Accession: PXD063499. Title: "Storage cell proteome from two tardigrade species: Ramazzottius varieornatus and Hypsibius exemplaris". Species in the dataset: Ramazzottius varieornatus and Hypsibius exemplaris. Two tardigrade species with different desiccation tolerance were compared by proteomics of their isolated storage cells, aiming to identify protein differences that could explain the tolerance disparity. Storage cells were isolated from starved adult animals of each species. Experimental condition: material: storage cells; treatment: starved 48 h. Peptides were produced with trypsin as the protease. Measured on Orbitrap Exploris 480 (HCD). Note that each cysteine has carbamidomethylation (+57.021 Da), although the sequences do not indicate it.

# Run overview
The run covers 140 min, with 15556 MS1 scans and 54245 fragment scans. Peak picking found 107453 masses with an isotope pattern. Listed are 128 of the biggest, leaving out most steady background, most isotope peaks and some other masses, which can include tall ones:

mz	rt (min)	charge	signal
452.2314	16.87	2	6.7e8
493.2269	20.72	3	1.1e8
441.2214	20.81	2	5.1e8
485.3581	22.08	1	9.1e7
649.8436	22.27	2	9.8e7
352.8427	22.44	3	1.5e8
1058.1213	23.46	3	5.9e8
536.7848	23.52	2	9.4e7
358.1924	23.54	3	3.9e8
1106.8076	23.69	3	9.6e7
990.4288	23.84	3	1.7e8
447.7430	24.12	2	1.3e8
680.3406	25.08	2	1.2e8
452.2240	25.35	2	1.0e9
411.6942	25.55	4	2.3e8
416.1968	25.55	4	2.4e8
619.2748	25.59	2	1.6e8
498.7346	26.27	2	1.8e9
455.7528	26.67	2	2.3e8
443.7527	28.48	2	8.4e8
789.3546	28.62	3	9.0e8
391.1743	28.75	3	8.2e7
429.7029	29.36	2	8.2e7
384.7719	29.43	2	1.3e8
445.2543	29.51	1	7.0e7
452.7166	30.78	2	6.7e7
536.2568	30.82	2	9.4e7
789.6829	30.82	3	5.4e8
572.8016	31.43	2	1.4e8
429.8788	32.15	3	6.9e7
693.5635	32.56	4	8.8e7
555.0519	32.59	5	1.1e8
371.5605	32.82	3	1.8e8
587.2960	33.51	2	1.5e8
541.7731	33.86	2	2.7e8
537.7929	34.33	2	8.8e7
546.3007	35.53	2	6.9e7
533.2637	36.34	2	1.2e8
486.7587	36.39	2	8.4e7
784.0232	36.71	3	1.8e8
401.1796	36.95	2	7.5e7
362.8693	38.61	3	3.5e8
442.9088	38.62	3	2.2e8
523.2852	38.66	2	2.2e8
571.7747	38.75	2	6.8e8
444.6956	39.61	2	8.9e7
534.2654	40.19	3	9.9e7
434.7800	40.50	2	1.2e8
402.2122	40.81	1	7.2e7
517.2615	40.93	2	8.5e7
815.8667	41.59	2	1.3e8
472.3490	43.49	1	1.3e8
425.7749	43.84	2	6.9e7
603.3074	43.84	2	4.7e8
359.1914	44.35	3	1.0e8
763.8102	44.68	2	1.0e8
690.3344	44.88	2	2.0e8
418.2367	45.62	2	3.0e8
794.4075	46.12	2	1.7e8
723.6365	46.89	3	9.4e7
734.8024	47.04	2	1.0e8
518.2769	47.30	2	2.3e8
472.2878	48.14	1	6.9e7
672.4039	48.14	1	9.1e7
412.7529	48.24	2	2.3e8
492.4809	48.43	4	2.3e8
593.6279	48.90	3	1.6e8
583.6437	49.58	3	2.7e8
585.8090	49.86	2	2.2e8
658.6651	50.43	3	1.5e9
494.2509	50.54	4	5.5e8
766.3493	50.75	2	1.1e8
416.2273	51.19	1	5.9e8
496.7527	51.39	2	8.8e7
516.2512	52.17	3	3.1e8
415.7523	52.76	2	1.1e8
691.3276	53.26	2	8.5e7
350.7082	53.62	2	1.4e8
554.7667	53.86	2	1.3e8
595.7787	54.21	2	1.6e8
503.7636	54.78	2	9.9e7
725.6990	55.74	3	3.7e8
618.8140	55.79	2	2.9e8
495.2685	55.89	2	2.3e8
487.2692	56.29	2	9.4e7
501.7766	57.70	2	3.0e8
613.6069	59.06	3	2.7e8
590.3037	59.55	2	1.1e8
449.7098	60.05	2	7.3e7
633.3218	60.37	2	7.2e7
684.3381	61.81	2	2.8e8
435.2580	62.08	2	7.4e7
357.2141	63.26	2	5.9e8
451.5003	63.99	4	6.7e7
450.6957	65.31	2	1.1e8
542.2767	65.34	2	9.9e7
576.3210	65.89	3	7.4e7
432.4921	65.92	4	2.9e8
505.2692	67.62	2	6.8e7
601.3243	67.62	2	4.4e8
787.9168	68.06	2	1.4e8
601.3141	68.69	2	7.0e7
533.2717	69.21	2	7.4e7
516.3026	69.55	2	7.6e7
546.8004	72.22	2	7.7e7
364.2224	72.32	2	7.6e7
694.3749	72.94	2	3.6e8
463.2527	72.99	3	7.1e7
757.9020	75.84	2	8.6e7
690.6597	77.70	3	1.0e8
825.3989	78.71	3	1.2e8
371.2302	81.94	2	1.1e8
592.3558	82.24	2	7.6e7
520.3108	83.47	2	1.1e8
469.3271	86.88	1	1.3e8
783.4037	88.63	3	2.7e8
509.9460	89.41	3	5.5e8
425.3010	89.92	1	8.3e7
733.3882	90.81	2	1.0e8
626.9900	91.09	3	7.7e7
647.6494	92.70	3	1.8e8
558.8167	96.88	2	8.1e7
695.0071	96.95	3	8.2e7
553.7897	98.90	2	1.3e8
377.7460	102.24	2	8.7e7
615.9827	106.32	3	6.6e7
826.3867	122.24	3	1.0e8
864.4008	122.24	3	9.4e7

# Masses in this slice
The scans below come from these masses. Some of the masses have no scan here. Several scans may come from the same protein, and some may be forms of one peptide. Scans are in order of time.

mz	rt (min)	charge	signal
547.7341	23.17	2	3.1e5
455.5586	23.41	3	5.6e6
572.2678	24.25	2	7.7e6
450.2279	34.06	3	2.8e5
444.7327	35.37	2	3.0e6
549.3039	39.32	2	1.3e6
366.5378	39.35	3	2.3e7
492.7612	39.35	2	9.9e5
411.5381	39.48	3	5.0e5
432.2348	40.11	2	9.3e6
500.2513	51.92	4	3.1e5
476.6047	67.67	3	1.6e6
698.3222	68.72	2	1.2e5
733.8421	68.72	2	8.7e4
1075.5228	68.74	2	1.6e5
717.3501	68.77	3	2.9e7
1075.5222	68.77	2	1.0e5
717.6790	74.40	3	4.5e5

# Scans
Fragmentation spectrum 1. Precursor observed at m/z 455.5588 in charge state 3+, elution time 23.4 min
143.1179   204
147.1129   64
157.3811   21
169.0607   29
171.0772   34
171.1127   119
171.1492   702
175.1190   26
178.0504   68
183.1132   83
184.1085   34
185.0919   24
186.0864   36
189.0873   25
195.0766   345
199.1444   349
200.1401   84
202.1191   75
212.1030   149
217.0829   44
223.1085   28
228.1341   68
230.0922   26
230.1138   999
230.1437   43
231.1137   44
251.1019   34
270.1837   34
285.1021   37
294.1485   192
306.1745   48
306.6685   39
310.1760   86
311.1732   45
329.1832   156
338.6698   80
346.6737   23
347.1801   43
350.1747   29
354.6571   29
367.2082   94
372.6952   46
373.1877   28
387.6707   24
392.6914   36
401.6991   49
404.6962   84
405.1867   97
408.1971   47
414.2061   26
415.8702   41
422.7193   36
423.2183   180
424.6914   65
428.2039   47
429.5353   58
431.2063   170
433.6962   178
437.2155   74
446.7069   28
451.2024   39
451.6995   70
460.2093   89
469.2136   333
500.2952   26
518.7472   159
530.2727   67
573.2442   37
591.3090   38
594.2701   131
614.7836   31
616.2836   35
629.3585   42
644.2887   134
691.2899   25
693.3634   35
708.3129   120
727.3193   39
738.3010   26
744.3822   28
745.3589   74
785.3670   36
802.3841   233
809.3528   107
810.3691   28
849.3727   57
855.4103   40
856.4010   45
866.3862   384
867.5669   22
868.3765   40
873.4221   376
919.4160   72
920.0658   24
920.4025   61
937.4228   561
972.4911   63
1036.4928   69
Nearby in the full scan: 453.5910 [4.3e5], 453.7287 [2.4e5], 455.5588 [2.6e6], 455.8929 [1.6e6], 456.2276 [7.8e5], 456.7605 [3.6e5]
What it could be:
1) TQVVAGTNYHM[Oxidation]K - confident
From: Cystatin domain-containing protein (RvY_11235-1, A0A1D1VFF2)
Identified fragments:
| m/z | ion |
|---|---|
| 147.1129 | y1 +K |
| 294.1485 | y2 +M[Oxidation] |
| 431.2063 | y3 +H |
| 594.2701 | y4 +Y |
| 708.3129 | y5 +N |
| 354.6571 | y5^2+ |
| 809.3528 | y6 +T |
| 405.1867 | y6^2+ |
| 866.3862 | y7 +G |
| 433.6962 | y7^2+ |
| 937.4228 | y8 +A |
| 469.2136 | y8^2+ |
| 1036.4928 | y9 +V |
| 518.7472 | y9^2+ |
| 230.1138 | b2 +TQ |
| 329.1832 | b3 +V |
| 367.2082 | y3-64 |
| 530.2727 | y4-64 |
| 691.2899 | y5-17 |
| 745.3589 | y6-64 |
| 373.1877 | y6-64^2+ |
| 802.3841 | y7-64 |
| 401.6991 | y7-64^2+ |
| 424.6914 | y7-18^2+ |
| 873.4221 | y8-64 |
| 919.4160 | y8-18 |
| 920.4025 | y8-17 |
| 437.2155 | y8-64^2+ |
| 460.2093 | y8-18^2+ |
| 972.4911 | y9-64 |
| 212.1030 | b2-18 |
| 311.1732 | b3-18 |
| 202.1191 | a2 |
| 143.1179 | internal VA-28 |
| 171.1127 | internal VA |
| 171.1492 | internal VV-28 |
| 199.1444 | internal VV |
| 200.1401 | internal QV-28 |
| 228.1341 | internal QV |
| 270.1837 | internal VVA |
| 285.1021 | internal HM[Oxidation] |

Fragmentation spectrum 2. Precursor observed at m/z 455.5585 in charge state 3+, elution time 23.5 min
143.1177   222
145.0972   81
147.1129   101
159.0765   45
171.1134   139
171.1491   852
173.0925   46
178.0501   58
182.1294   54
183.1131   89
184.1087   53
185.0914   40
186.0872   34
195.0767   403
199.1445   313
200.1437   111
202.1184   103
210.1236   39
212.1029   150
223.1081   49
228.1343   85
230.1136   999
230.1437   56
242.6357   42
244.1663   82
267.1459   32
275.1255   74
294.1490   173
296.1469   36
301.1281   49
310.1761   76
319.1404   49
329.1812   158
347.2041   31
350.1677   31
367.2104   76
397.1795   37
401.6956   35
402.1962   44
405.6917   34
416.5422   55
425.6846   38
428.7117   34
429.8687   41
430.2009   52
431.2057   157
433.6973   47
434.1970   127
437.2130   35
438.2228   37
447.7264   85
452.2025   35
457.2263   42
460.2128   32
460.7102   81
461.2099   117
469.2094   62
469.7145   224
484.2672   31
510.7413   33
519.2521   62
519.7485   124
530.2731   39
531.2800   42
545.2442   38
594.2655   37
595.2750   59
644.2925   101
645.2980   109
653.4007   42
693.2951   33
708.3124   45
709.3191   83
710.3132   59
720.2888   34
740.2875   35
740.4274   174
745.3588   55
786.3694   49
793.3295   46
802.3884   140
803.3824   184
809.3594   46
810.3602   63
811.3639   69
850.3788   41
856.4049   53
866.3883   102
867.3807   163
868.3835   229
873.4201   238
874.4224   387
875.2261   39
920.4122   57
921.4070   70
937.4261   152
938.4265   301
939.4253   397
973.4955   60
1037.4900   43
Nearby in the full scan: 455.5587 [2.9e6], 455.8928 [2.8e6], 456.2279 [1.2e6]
The same precursor as scan 1 and at about the same time. The peaks in common include scan 1's y3, y4, y5, y6, y7, y7^2+, y8 and y8^2+.
What it could be:
1) TQVVAGTNYHM[Oxidation]K - confident
From: Cystatin domain-containing protein (RvY_11235-1, A0A1D1VFF2)
Identified fragments:
| m/z | ion |
|---|---|
| 147.1129 | y1 +K |
| 294.1490 | y2 +M[Oxidation] |
| 431.2057 | y3 +H |
| 594.2655 | y4 +Y |
| 708.3124 | y5 +N |
| 809.3594 | y6 +T |
| 866.3883 | y7 +G |
| 433.6973 | y7^2+ |
| 937.4261 | y8 +A |
| 469.2094 | y8^2+ |
| 230.1136 | b2 +TQ |
| 329.1812 | b3 +V |
| 367.2104 | y3-64 |
| 530.2731 | y4-64 |
| 745.3588 | y6-64 |
| 802.3884 | y7-64 |
| 401.6956 | y7-64^2+ |
| 873.4201 | y8-64 |
| 437.2130 | y8-64^2+ |
| 460.2128 | y8-18^2+ |
| 212.1029 | b2-18 |
| 202.1184 | a2 |
| 228.1343 | internal VAG |

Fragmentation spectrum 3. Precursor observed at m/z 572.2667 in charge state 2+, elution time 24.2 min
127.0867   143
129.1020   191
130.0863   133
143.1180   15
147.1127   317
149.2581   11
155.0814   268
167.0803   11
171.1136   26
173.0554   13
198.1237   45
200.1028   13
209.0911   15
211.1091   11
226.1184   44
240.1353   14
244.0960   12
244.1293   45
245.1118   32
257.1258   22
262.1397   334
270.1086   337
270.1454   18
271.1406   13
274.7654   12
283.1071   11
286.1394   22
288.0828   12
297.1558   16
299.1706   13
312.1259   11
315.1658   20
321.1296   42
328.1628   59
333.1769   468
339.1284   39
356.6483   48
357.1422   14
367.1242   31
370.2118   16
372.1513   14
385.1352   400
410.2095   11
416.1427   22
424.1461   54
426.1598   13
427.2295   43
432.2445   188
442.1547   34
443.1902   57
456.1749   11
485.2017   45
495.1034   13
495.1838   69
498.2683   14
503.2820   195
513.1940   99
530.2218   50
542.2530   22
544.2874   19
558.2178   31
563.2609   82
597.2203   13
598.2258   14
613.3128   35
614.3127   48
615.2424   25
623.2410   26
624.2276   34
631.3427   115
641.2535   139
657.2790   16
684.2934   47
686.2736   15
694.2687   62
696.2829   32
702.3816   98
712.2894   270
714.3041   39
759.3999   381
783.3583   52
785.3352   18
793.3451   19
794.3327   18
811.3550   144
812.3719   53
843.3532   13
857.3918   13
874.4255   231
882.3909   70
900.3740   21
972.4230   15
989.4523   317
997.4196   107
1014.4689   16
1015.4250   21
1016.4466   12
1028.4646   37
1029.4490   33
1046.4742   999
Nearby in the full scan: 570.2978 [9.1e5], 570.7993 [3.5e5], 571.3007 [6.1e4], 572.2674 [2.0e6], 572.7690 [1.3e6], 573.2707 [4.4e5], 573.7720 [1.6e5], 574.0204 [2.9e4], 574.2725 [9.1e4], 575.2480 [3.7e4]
What it could be:
1) PGDDGAQAVADK - confident
From: Cystatin domain-containing protein (RvY_11235-1, A0A1D1VFF2)
Identified fragments:
| m/z | ion |
|---|---|
| 147.1127 | y1 +K |
| 262.1397 | y2 +D |
| 333.1769 | y3 +A |
| 432.2445 | y4 +V |
| 503.2820 | y5 +A |
| 631.3427 | y6 +Q |
| 702.3816 | y7 +A |
| 759.3999 | y8 +G |
| 874.4255 | y9 +D |
| 989.4523 | y10 +D |
| 1046.4742 | y11 +G |
| 155.0814 | b2 +PG |
| 270.1086 | b3 +D |
| 385.1352 | b4 +D |
| 442.1547 | b5 +G |
| 513.1940 | b6 +A |
| 641.2535 | b7 +Q |
| 712.2894 | b8 +A |
| 811.3550 | b9 +V |
| 882.3909 | b10 +A |
| 997.4196 | b11 +D |
| 129.1020 | y1-18 |
| 130.0863 | y1-17 |
| 244.1293 | y2-18 |
| 245.1118 | y2-17 |
| 315.1658 | y3-18 |
| 614.3127 | y6-17 |
| 857.3918 | y9-17 |
| 972.4230 | y10-17 |
| 1028.4646 | y11-18 |
| 1029.4490 | y11-17 |
| 367.1242 | b4-18 |
| 424.1461 | b5-18 |
| 495.1838 | b6-18 |
| 623.2410 | b7-18 |
| 624.2276 | b7-17 |
| 793.3451 | b9-18 |
| 794.3327 | b9-17 |
| 127.0867 | a2 |
| 357.1422 | a4 |
| 485.2017 | a6 |
| 684.2934 | a8 |
| 783.3583 | a9 |
| 563.2609 | parent-18^2+ |
| 143.1180 | internal AV-28 |
| 171.1136 | internal AV |
| 173.0554 | internal GD |
| 200.1028 | internal AQ |
| 257.1258 | internal GAQ |
| 271.1406 | internal AQA |
| 286.1394 | internal VAD |
| 288.0828 | internal GDD |
| 299.1706 | internal QAV |
| 328.1628 | internal GAQA |
| 372.1513 | internal DGAQ |

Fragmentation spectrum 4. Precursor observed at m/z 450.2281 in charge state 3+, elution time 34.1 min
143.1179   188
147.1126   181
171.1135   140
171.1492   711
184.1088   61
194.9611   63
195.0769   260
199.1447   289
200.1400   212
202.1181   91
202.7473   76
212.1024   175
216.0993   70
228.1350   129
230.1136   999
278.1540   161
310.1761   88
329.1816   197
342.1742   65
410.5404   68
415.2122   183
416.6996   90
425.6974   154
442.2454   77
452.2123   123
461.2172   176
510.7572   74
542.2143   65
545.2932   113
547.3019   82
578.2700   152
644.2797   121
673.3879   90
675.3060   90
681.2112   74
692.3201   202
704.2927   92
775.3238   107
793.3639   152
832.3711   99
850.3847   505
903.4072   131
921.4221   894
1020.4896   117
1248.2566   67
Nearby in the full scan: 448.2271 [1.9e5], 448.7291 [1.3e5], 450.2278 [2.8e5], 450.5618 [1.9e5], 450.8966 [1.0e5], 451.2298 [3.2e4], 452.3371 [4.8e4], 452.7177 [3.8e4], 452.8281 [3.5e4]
Against scan 2, this peptide measures about 15.99 Da lighter. The peaks in common include scan 2's b2, b3 and y1. Shifted by that mass: scan 2's y2 to 278.1540, y3 to 415.2122, y4 to 578.2700, y5 to 692.3201, y6 to 793.3639.
What it could be:
1) TQVVAGTNYHMK - confident
From: Cystatin domain-containing protein (RvY_11235-1, A0A1D1VFF2)
Identified fragments:
| m/z | ion |
|---|---|
| 147.1126 | y1 +K |
| 278.1540 | y2 +M |
| 415.2122 | y3 +H |
| 578.2700 | y4 +Y |
| 692.3201 | y5 +N |
| 793.3639 | y6 +T |
| 850.3847 | y7 +G |
| 425.6974 | y7^2+ |
| 921.4221 | y8 +A |
| 461.2172 | y8^2+ |
| 1020.4896 | y9 +V |
| 510.7572 | y9^2+ |
| 230.1136 | b2 +TQ |
| 329.1816 | b3 +V |
| 832.3711 | y7-18 |
| 416.6996 | y7-18^2+ |
| 903.4072 | y8-18 |
| 452.2123 | y8-18^2+ |
| 212.1024 | b2-18 |
| 202.1181 | a2 |
| 143.1179 | internal VA-28 |
| 171.1135 | internal VA |
| 171.1492 | internal VV-28 |
| 199.1447 | internal VV |
| 200.1400 | internal QV-28 |
| 216.0993 | internal TN |
| 228.1350 | internal QV |

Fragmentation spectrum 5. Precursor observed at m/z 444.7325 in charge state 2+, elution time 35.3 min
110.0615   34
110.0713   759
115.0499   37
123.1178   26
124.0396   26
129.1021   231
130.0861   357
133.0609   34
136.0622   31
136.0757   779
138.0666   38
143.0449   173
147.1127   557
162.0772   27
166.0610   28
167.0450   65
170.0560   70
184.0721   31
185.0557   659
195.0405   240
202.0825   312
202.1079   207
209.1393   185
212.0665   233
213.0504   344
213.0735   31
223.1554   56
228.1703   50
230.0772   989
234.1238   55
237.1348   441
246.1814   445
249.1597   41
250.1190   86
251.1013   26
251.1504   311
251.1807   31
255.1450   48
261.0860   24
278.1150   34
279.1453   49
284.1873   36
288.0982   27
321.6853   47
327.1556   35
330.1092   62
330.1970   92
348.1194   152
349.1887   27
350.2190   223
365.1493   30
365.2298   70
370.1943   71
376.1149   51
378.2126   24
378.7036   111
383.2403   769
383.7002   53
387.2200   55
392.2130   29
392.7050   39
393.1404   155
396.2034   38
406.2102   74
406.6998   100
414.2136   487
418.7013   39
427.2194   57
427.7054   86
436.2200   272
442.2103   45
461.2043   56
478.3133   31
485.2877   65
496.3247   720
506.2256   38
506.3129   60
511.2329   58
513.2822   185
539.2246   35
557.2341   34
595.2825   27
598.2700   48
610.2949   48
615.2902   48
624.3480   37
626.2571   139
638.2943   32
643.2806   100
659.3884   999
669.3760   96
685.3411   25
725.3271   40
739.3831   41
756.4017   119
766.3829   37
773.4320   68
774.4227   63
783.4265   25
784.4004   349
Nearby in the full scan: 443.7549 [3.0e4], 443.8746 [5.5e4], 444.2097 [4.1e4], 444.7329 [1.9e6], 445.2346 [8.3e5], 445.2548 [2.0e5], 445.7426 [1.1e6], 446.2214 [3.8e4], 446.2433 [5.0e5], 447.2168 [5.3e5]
What it could be:
1) DNYLHVK - confident
From: Cystatin domain-containing protein (RvY_11235-1, A0A1D1VFF2)
Identified fragments:
| m/z | ion |
|---|---|
| 147.1127 | y1 +K |
| 246.1814 | y2 +V |
| 383.2403 | y3 +H |
| 496.3247 | y4 +L |
| 659.3884 | y5 +Y |
| 330.1970 | y5^2+ |
| 773.4320 | y6 +N |
| 387.2200 | y6^2+ |
| 230.0772 | b2 +DN |
| 393.1404 | b3 +Y |
| 506.2256 | b4 +L |
| 643.2806 | b5 +H |
| 129.1021 | y1-18 |
| 130.0861 | y1-17 |
| 228.1703 | y2-18 |
| 365.2298 | y3-18 |
| 478.3133 | y4-18 |
| 321.6853 | y5-17^2+ |
| 756.4017 | y6-17 |
| 378.7036 | y6-17^2+ |
| 212.0665 | b2-18 |
| 213.0504 | b2-17 |
| 376.1149 | b3-17 |
| 626.2571 | b5-17 |
| 725.3271 | b6-17 |
| 202.0825 | a2 |
| 365.1493 | a3 |
| 615.2902 | a5 |
| 436.2200 | parent-17^2+ |
| 209.1393 | internal HV-28 |
| 223.1554 | internal LH-28 |
| 237.1348 | internal HV |
| 250.1190 | internal NY-28 |
| 251.1504 | internal LH |
| 278.1150 | internal NY |
| 350.2190 | internal LHV |
| 414.2136 | internal YLH |
| 513.2822 | internal YLHV |
| 110.0713 | immonium H |
| 136.0757 | immonium Y |

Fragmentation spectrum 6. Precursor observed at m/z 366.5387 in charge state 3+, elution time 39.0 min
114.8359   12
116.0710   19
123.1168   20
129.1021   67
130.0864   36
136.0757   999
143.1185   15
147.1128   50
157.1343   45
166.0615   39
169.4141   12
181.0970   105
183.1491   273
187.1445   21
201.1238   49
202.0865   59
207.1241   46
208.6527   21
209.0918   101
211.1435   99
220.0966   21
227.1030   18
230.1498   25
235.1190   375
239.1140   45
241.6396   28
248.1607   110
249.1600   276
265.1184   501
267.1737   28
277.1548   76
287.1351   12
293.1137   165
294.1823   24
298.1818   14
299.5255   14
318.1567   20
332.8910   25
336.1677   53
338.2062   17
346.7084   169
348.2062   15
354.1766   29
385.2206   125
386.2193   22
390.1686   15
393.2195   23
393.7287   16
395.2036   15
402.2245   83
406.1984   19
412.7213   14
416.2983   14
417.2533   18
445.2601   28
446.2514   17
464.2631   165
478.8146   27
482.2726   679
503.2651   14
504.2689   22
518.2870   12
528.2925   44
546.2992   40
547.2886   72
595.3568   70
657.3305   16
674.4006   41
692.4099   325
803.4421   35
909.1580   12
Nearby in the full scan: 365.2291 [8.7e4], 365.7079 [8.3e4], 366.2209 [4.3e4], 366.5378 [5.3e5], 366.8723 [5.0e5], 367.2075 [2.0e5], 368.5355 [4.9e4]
What it could be:
1) IYEPLPHTK - confident
From: Cystatin domain-containing protein (RvY_11235-1, A0A1D1VFF2)
Identified fragments:
| m/z | ion |
|---|---|
| 147.1128 | y1 +K |
| 248.1607 | y2 +T |
| 385.2206 | y3 +H |
| 482.2726 | y4 +P |
| 241.6396 | y4^2+ |
| 595.3568 | y5 +L |
| 298.1818 | y5^2+ |
| 692.4099 | y6 +P |
| 346.7084 | y6^2+ |
| 277.1548 | b2 +IY |
| 406.1984 | b3 +E |
| 129.1021 | y1-18 |
| 130.0864 | y1-17 |
| 230.1498 | y2-18 |
| 116.0710 | y2-17^2+ |
| 464.2631 | y4-18 |
| 674.4006 | y6-18 |
| 803.4421 | y7-18 |
| 402.2245 | y7-18^2+ |
| 249.1600 | a2 |
| 183.1491 | internal PL-28 |
| 207.1241 | internal PH-28 |
| 209.0918 | internal EP-18 |
| 211.1435 | internal PL |
| 227.1030 | internal EP |
| 235.1190 | internal PH |
| 239.1140 | internal HT |
| 265.1184 | internal YE-28 |
| 293.1137 | internal YE |
| 318.1567 | internal PHT-18 |
| 336.1677 | internal PHT |
| 348.2062 | internal LPH |
| 390.1686 | internal YEP |
| 136.0757 | immonium Y |

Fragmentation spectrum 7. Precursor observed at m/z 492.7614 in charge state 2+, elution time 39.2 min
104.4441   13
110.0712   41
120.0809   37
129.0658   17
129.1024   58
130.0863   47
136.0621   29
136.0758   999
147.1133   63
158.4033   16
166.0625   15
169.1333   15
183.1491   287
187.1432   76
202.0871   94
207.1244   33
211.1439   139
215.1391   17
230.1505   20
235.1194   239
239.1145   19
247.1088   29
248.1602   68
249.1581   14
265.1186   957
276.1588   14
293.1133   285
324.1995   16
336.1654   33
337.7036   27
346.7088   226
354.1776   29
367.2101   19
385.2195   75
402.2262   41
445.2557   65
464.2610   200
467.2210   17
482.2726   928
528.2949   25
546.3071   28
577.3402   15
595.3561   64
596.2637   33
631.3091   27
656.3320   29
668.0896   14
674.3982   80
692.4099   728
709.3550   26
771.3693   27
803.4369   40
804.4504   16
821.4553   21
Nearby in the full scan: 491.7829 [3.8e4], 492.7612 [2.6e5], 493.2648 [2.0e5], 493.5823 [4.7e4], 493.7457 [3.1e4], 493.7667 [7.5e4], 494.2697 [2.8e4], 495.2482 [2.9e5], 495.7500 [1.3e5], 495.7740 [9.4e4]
Relative to scan 6, the neutral mass is about 113.09 Da lighter. The two peak together, so the shorter may have broken off the longer in the ion source. Recurring here: scan 6's y1, y2, y3, y4, y5, y6 and y6^2+. Shifted by that mass: that scan's b3 to 293.1133 (b2 here).
What it could be:
1) YEPLPHTK - confident
From: Cystatin domain-containing protein (RvY_11235-1, A0A1D1VFF2)
Identified fragments:
| m/z | ion |
|---|---|
| 147.1133 | y1 +K |
| 248.1602 | y2 +T |
| 385.2195 | y3 +H |
| 482.2726 | y4 +P |
| 595.3561 | y5 +L |
| 692.4099 | y6 +P |
| 346.7088 | y6^2+ |
| 821.4553 | y7 +E |
| 293.1133 | b2 +YE |
| 129.1024 | y1-18 |
| 130.0863 | y1-17 |
| 230.1505 | y2-18 |
| 367.2101 | y3-18 |
| 464.2610 | y4-18 |
| 577.3402 | y5-18 |
| 674.3982 | y6-18 |
| 337.7036 | y6-18^2+ |
| 803.4369 | y7-18 |
| 402.2262 | y7-18^2+ |
| 265.1186 | a2 |
| 183.1491 | internal PL-28 |
| 207.1244 | internal PH-28 |
| 211.1439 | internal PL |
| 235.1194 | internal PH |
| 239.1145 | internal HT |
| 336.1654 | internal PHT |
| 445.2557 | internal PLPH |
| 546.3071 | internal PLPHT |
| 110.0712 | immonium H |
| 136.0758 | immonium Y |

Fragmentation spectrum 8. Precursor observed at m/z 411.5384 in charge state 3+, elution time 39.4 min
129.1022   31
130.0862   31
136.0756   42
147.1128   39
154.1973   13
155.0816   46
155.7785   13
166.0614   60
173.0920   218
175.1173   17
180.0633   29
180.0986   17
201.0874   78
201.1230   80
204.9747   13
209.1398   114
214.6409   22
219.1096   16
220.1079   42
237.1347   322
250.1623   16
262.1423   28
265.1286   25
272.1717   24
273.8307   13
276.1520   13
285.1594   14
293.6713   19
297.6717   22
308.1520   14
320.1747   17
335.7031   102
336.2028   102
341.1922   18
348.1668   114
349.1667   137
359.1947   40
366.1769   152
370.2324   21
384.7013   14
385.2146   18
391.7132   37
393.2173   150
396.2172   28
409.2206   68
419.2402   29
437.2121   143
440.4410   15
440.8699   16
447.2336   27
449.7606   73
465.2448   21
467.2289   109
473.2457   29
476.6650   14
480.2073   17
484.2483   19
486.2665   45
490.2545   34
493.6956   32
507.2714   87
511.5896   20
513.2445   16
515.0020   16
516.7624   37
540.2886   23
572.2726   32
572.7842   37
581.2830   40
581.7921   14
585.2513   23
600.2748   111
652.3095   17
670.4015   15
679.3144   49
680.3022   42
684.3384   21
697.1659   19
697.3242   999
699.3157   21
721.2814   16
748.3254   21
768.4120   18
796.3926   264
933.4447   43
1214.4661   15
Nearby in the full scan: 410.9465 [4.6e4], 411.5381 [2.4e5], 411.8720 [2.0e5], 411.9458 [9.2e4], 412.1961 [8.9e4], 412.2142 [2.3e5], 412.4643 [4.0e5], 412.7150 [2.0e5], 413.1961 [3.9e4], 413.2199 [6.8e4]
What it could be: no reliable match

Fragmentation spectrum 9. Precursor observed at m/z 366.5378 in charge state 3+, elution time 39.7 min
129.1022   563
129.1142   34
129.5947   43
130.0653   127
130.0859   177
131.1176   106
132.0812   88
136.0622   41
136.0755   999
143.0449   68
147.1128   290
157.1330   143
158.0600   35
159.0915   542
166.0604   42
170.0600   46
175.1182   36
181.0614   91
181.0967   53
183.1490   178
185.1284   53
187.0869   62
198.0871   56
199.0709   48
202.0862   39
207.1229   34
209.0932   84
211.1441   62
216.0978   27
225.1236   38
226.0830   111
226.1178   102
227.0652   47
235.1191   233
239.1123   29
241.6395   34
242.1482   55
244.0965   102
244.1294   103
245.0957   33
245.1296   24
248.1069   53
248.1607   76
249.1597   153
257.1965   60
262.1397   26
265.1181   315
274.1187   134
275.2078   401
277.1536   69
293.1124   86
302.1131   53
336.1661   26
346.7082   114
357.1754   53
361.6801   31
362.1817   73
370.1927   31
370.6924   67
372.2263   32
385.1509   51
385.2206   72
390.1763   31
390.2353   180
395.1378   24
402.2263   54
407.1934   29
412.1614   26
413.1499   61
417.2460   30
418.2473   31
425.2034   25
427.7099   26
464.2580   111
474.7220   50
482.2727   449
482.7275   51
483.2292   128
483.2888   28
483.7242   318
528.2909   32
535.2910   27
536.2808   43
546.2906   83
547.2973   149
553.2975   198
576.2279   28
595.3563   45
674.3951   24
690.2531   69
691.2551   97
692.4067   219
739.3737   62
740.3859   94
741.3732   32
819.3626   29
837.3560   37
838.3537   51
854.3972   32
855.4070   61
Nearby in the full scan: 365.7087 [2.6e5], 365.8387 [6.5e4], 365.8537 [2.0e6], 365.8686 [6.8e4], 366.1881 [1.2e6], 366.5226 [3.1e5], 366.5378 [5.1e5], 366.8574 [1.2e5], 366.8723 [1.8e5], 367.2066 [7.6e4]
Same precursor as scan 6. Recurring here: scan 6's y1, y2, y3, y4, y4^2+, y5, y6 and y6^2+.
What it could be:
1) IYEPLPHTK - confident
From: Cystatin domain-containing protein (RvY_11235-1, A0A1D1VFF2)
Identified fragments:
| m/z | ion |
|---|---|
| 147.1128 | y1 +K |
| 248.1607 | y2 +T |
| 385.2206 | y3 +H |
| 482.2727 | y4 +P |
| 241.6395 | y4^2+ |
| 595.3563 | y5 +L |
| 692.4067 | y6 +P |
| 346.7082 | y6^2+ |
| 277.1536 | b2 +IY |
| 129.1022 | y1-18 |
| 130.0859 | y1-17 |
| 464.2580 | y4-18 |
| 674.3951 | y6-18 |
| 402.2263 | y7-18^2+ |
| 249.1597 | a2 |
| 336.1661 | internal PHT |
| 136.0755 | immonium Y |

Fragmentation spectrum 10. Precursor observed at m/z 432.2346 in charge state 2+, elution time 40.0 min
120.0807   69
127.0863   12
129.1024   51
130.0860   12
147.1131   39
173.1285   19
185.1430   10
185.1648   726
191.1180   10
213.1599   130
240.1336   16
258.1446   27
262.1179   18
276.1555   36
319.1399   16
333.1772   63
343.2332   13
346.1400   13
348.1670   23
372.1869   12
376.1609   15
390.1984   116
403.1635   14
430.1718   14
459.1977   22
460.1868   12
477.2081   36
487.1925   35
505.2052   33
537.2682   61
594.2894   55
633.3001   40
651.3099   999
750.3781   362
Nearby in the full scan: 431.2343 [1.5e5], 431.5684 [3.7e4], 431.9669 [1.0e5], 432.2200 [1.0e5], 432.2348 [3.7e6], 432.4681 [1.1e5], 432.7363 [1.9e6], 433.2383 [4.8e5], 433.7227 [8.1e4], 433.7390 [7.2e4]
What it could be:
1) IVGGFGGEK - confident
From: Cystatin domain-containing protein (RvY_11235-1, A0A1D1VFF2)
Identified fragments:
| m/z | ion |
|---|---|
| 147.1131 | y1 +K |
| 276.1555 | y2 +E |
| 333.1772 | y3 +G |
| 390.1984 | y4 +G |
| 537.2682 | y5 +F |
| 594.2894 | y6 +G |
| 651.3099 | y7 +G |
| 750.3781 | y8 +V |
| 213.1599 | b2 +IV |
| 129.1024 | y1-18 |
| 130.0860 | y1-17 |
| 258.1446 | y2-18 |
| 372.1869 | y4-18 |
| 633.3001 | y7-18 |
| 185.1648 | a2 |
| 262.1179 | internal GGF |
| 319.1399 | internal GGFG |
| 120.0807 | immonium F |

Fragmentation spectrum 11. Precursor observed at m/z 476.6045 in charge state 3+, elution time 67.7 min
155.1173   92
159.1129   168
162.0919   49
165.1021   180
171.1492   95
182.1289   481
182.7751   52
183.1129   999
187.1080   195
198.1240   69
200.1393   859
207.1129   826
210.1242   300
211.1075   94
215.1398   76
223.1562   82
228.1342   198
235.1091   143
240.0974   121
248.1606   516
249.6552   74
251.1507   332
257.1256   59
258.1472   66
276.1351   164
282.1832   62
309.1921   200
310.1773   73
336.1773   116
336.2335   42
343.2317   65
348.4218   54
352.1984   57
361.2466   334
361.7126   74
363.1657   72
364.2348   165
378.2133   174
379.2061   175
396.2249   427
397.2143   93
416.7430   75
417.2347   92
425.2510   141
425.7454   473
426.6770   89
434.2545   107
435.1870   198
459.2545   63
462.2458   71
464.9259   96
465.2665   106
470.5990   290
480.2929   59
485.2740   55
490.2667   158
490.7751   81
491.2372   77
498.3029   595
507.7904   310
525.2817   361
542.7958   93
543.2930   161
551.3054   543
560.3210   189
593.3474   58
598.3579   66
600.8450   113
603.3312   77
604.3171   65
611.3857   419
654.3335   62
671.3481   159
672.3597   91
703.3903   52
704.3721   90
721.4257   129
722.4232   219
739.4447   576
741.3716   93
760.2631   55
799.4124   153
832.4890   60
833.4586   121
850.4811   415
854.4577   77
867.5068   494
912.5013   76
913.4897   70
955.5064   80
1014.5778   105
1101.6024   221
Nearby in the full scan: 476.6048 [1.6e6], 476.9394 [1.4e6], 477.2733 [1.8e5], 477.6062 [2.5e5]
What it could be:
1) QVVSFQQLHLTK - confident
From: Large ribosomal subunit protein eL14 (RvY_15534-1, A0A1D1VYH6)
Identified fragments:
| m/z | ion |
|---|---|
| 248.1606 | y2 +TK |
| 361.2466 | y3 +L |
| 498.3029 | y4 +H |
| 249.6552 | y4^2+ |
| 611.3857 | y5 +L |
| 739.4447 | y6 +Q |
| 867.5068 | y7 +Q |
| 434.2545 | y7^2+ |
| 1014.5778 | y8 +F |
| 507.7904 | y8^2+ |
| 1101.6024 | y9 +S |
| 551.3054 | y9^2+ |
| 600.8450 | y10^2+ +V |
| 228.1342 | b2 +QV |
| 343.2317 | y3-18 |
| 480.2929 | y4-18 |
| 722.4232 | y6-17 |
| 361.7126 | y6-17^2+ |
| 850.4811 | y7-17 |
| 425.2510 | y7-18^2+ |
| 425.7454 | y7-17^2+ |
| 542.7958 | y9-17^2+ |
| 210.1242 | b2-18 |
| 211.1075 | b2-17 |
| 309.1921 | b3-18 |
| 310.1773 | b3-17 |
| 396.2249 | b4-18 |
| 543.2930 | b5-18 |
| 671.3481 | b6-18 |
| 799.4124 | b7-18 |
| 912.5013 | b8-18 |
| 525.2817 | b9-18^2+ |
| 200.1393 | a2 |
| 470.5990 | parent-18^3+ |
| 159.1129 | internal VS-28 |
| 187.1080 | internal VS |
| 207.1129 | internal SF-28 |
| 215.1398 | internal LT |
| 223.1562 | internal LH-28 |
| 235.1091 | internal SF |
| 251.1507 | internal LH |
| 257.1256 | internal QQ |
| 276.1351 | internal FQ |
| 352.1984 | internal HLT |
| 363.1657 | internal SFQ |
| 364.2348 | internal LHL |
| 379.2061 | internal QLH |

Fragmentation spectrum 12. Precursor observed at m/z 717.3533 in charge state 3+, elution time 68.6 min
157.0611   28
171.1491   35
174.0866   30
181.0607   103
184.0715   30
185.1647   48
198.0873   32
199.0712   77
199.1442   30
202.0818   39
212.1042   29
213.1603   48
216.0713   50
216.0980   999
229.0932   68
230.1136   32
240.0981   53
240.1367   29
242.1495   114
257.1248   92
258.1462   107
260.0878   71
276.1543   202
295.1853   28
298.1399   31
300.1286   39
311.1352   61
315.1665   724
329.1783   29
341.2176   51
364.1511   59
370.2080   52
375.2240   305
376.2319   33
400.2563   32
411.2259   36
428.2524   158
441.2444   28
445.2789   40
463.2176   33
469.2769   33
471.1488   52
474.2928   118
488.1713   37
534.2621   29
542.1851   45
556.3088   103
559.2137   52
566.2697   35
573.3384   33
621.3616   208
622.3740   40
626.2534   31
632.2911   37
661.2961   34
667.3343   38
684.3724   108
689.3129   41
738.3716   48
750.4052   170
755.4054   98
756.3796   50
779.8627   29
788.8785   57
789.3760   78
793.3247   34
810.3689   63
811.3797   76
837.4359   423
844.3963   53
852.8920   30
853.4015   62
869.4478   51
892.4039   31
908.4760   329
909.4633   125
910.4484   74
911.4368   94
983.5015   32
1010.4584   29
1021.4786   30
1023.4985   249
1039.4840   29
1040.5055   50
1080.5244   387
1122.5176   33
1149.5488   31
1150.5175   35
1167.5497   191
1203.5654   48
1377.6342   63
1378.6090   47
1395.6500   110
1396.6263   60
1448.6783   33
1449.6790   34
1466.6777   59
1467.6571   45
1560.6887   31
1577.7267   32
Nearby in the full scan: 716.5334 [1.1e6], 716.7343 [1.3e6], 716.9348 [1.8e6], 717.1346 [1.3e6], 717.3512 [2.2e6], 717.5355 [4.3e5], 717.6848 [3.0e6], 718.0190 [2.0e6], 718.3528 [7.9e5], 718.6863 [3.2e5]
What it could be:
1) SQVLQQAGGNSGDASEFVVEK - confident
From: Cystatin domain-containing protein (RvY_11235-1, A0A1D1VFF2)
Identified fragments:
| m/z | ion |
|---|---|
| 276.1543 | y2 +EK |
| 375.2240 | y3 +V |
| 474.2928 | y4 +V |
| 621.3616 | y5 +F |
| 750.4052 | y6 +E |
| 837.4359 | y7 +S |
| 908.4760 | y8 +A |
| 1023.4985 | y9 +D |
| 1080.5244 | y10 +G |
| 1167.5497 | y11 +S |
| 1395.6500 | y14 +GGN |
| 1466.6777 | y15 +A |
| 216.0980 | b2 +SQ |
| 315.1665 | b3 +V |
| 428.2524 | b4 +L |
| 556.3088 | b5 +Q |
| 684.3724 | b6 +Q |
| 755.4054 | b7 +A |
| 869.4478 | b9 +GG |
| 983.5015 | b10 +N |
| 258.1462 | y2-18 |
| 1149.5488 | y11-18 |
| 1150.5175 | y11-17 |
| 632.2911 | y12-18^2+ |
| 661.2961 | y13-17^2+ |
| 1377.6342 | y14-18 |
| 1378.6090 | y14-17 |
| 689.3129 | y14-18^2+ |
| 1448.6783 | y15-18 |
| 852.8920 | y17-18^2+ |
| 198.0873 | b2-18 |
| 199.0712 | b2-17 |
| 298.1399 | b3-17 |
| 411.2259 | b4-17 |
| 738.3716 | b7-17 |
| 400.2563 | a4 |
| 171.1491 | internal VV-28 |
| 174.0866 | internal NS-28 |
| 184.0715 | internal NS-18 |
| 185.1647 | internal VL-28 |
| 199.1442 | internal VV |
| 202.0818 | internal NS |
| 213.1603 | internal VL |
| 229.0932 | internal GGN |
| 242.1495 | internal LQ |
| 257.1248 | internal QQ |
| 260.0878 | internal SGD |
| 300.1286 | internal AGGN |
| 341.2176 | internal QVL |
| 364.1511 | internal SEF |
| 370.2080 | internal LQQ |
| 441.2444 | internal LQQA |
| 463.2176 | internal SEFV |
| 469.2769 | internal QVLQ |
| 1449.6790 | y15-18 iso1 |

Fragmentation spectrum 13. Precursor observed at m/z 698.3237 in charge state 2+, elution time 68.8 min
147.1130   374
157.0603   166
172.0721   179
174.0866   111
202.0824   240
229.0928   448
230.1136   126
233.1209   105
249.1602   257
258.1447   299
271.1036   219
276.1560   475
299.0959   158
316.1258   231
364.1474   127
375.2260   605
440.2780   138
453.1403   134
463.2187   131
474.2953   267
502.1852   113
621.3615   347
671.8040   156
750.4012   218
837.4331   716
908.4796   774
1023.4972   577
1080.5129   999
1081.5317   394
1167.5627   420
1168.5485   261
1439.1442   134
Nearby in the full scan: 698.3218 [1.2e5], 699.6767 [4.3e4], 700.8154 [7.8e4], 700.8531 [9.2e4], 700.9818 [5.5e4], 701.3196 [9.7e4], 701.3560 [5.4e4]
Relative to scan 12, the neutral mass is about 754.41 Da lighter. Recurring here: scan 12's y4, y5, y6, y7, y8, y9, y10 and y11. Shifted by that mass: scan 12's b10 to 229.0928 (b3 here).
What it could be:
1) GGNSGDASEFVVEK - confident
From: Cystatin domain-containing protein (RvY_11235-1, A0A1D1VFF2)
Identified fragments:
| m/z | ion |
|---|---|
| 147.1130 | y1 +K |
| 276.1560 | y2 +E |
| 375.2260 | y3 +V |
| 474.2953 | y4 +V |
| 621.3615 | y5 +F |
| 750.4012 | y6 +E |
| 837.4331 | y7 +S |
| 908.4796 | y8 +A |
| 1023.4972 | y9 +D |
| 1080.5129 | y10 +G |
| 1167.5627 | y11 +S |
| 229.0928 | b3 +GGN |
| 316.1258 | b4 +S |
| 258.1447 | y2-18 |
| 299.0959 | b4-17 |
| 172.0721 | internal GN |
| 174.0866 | internal NS-28 |
| 202.0824 | internal NS |
| 463.2187 | internal SEFV |

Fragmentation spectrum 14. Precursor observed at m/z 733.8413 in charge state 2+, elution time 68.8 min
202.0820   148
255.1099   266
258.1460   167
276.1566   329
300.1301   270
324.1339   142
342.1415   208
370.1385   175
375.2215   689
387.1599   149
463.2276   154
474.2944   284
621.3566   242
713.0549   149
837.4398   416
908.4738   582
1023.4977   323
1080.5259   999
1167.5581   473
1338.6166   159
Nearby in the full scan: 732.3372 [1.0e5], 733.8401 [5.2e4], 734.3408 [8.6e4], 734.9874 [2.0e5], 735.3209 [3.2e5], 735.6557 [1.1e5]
Relative to scan 13, this peptide measures about 71.04 Da heavier. The two peak together, so the shorter may have broken off the longer in the ion source. Recurring here: that scan's y3, y4, y5, y7, y8, y9, y10 and y11. Moved by the same mass: scan 13's b3 to 300.1301 (b4 here), b4 to 387.1599 (b5 here).
What it could be:
1) AGGNSGDASEFVVEK - confident
From: Cystatin domain-containing protein (RvY_11235-1, A0A1D1VFF2)
Identified fragments:
| m/z | ion |
|---|---|
| 276.1566 | y2 +EK |
| 375.2215 | y3 +V |
| 474.2944 | y4 +V |
| 621.3566 | y5 +F |
| 837.4398 | y7 +SE |
| 908.4738 | y8 +A |
| 1023.4977 | y9 +D |
| 1080.5259 | y10 +G |
| 1167.5581 | y11 +S |
| 1338.6166 | y13 +GN |
| 300.1301 | b4 |
| 387.1599 | b5 +S |
| 258.1460 | y2-18 |
| 370.1385 | b5-17 |
| 202.0820 | internal NS |

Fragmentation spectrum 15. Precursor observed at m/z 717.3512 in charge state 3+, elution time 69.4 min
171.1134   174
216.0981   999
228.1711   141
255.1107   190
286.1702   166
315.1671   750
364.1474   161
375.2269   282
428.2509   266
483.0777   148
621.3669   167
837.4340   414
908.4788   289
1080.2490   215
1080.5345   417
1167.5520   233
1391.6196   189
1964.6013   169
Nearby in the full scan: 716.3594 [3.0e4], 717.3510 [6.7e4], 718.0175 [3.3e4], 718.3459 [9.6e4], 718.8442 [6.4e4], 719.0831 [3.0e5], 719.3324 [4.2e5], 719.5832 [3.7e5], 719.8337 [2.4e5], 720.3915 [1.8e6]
The same precursor as scan 12. The peaks in common include that scan's b3, b4, y3, y5, y7, y8, y10 and y11.
What it could be:
1) SQVLQQAGGNSGDASEFVVEK - fairly confident
From: Cystatin domain-containing protein (RvY_11235-1, A0A1D1VFF2)
Identified fragments:
| m/z | ion |
|---|---|
| 375.2269 | y3 +VEK |
| 621.3669 | y5 +FV |
| 837.4340 | y7 +SE |
| 908.4788 | y8 +A |
| 1080.5345 | y10 +GD |
| 1167.5520 | y11 +S |
| 216.0981 | b2 +SQ |
| 315.1671 | b3 +V |
| 428.2509 | b4 +L |

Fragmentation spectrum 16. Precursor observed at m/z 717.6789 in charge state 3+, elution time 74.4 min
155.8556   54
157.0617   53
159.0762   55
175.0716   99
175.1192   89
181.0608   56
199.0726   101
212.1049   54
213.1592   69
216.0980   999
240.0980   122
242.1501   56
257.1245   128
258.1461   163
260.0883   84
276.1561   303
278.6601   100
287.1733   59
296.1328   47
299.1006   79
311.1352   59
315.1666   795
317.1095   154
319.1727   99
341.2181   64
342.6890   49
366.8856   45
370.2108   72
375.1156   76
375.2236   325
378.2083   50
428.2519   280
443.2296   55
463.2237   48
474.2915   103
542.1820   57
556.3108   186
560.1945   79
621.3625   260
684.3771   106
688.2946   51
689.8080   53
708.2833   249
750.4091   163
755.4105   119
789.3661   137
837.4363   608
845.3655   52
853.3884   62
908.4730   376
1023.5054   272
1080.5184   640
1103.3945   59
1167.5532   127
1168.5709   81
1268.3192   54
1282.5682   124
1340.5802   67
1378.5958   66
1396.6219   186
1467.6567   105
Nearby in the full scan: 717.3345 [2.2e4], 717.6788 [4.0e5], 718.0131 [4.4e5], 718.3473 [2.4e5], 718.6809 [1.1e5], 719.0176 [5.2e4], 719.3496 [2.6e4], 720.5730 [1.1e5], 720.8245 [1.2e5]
Compared with scan 12, the neutral mass is about 0.98 Da heavier. Recurring here: that scan's y4, y5, y6, y7, y8, y9, y10 and y11. Moved by the same mass: that scan's y14 to 1396.6219, y15 to 1467.6567.
What it could be:
1) SQVLQQAGGN[Deamidated]SGDASEFVVEK - fairly confident
From: Cystatin domain-containing protein (RvY_11235-1, A0A1D1VFF2)
Identified fragments:
| m/z | ion |
|---|---|
| 276.1561 | y2 +EK |
| 375.2236 | y3 +V |
| 474.2915 | y4 +V |
| 621.3625 | y5 +F |
| 750.4091 | y6 +E |
| 837.4363 | y7 +S |
| 908.4730 | y8 +A |
| 1023.5054 | y9 +D |
| 1080.5184 | y10 +G |
| 1167.5532 | y11 +S |
| 1282.5682 | y12 +N[Deamidated] |
| 1396.6219 | y14 +GG |
| 1467.6567 | y15 +A |
| 216.0980 | b2 +SQ |
| 315.1666 | b3 +V |
| 428.2519 | b4 +L |
| 556.3108 | b5 +Q |
| 684.3771 | b6 +Q |
| 755.4105 | b7 +A |
| 258.1461 | y2-18 |
| 1378.5958 | y14-18 |
| 689.8080 | y14-18^2+ |
| 789.3661 | y16-18^2+ |
| 853.3884 | y17-18^2+ |
| 199.0726 | b2-17 |
| 287.1733 | a3 |
| 159.0762 | internal AS |
| 213.1592 | internal VL |
| 242.1501 | internal LQ |
| 257.1245 | internal QQ |
| 260.0883 | internal GN[Deamidated]S |
| 317.1095 | internal GGN[Deamidated]S |
| 341.2181 | internal QVL |
| 370.2108 | internal LQQ |
| 375.1156 | internal N[Deamidated]SGD |

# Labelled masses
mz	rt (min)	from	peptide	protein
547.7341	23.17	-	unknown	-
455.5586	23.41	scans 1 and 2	TQVVAGTNYHM[Oxidation]K	Cystatin domain-containing protein (A0A1D1VFF2)
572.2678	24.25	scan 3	PGDDGAQAVADK	Cystatin domain-containing protein (A0A1D1VFF2)
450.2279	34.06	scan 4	TQVVAGTNYHMK	Cystatin domain-containing protein (A0A1D1VFF2)
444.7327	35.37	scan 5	DNYLHVK	Cystatin domain-containing protein (A0A1D1VFF2)
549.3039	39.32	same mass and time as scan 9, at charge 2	IYEPLPHTK	Cystatin domain-containing protein (A0A1D1VFF2)
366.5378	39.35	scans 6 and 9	IYEPLPHTK	Cystatin domain-containing protein (A0A1D1VFF2)
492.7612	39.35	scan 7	YEPLPHTK	Cystatin domain-containing protein (A0A1D1VFF2)
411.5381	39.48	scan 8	unknown	-
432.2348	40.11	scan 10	IVGGFGGEK	Cystatin domain-containing protein (A0A1D1VFF2)
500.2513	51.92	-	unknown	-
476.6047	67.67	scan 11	QVVSFQQLHLTK	Large ribosomal subunit protein eL14 (A0A1D1VYH6)
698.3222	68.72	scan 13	GGNSGDASEFVVEK	Cystatin domain-containing protein (A0A1D1VFF2)
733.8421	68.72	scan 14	AGGNSGDASEFVVEK	Cystatin domain-containing protein (A0A1D1VFF2)
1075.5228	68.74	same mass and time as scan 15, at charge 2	SQVLQQAGGNSGDASEFVVEK	Cystatin domain-containing protein (A0A1D1VFF2)
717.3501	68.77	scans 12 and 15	SQVLQQAGGNSGDASEFVVEK	Cystatin domain-containing protein (A0A1D1VFF2)
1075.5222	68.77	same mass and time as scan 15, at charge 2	SQVLQQAGGNSGDASEFVVEK	Cystatin domain-containing protein (A0A1D1VFF2)
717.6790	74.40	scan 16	SQVLQQAGGN[Deamidated]SGDASEFVVEK	Cystatin domain-containing protein (A0A1D1VFF2)

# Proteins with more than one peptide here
- Scans 1, 2, 3, 4, 5, 6, 7, 9, 10, 12, 13, 14, 15 and 16: 9 peptides of Cystatin domain-containing protein (RvY_11235-1, A0A1D1VFF2). These scans cover residues 45-65, 68-88, 91-102 and 108-123 of its 141 residues.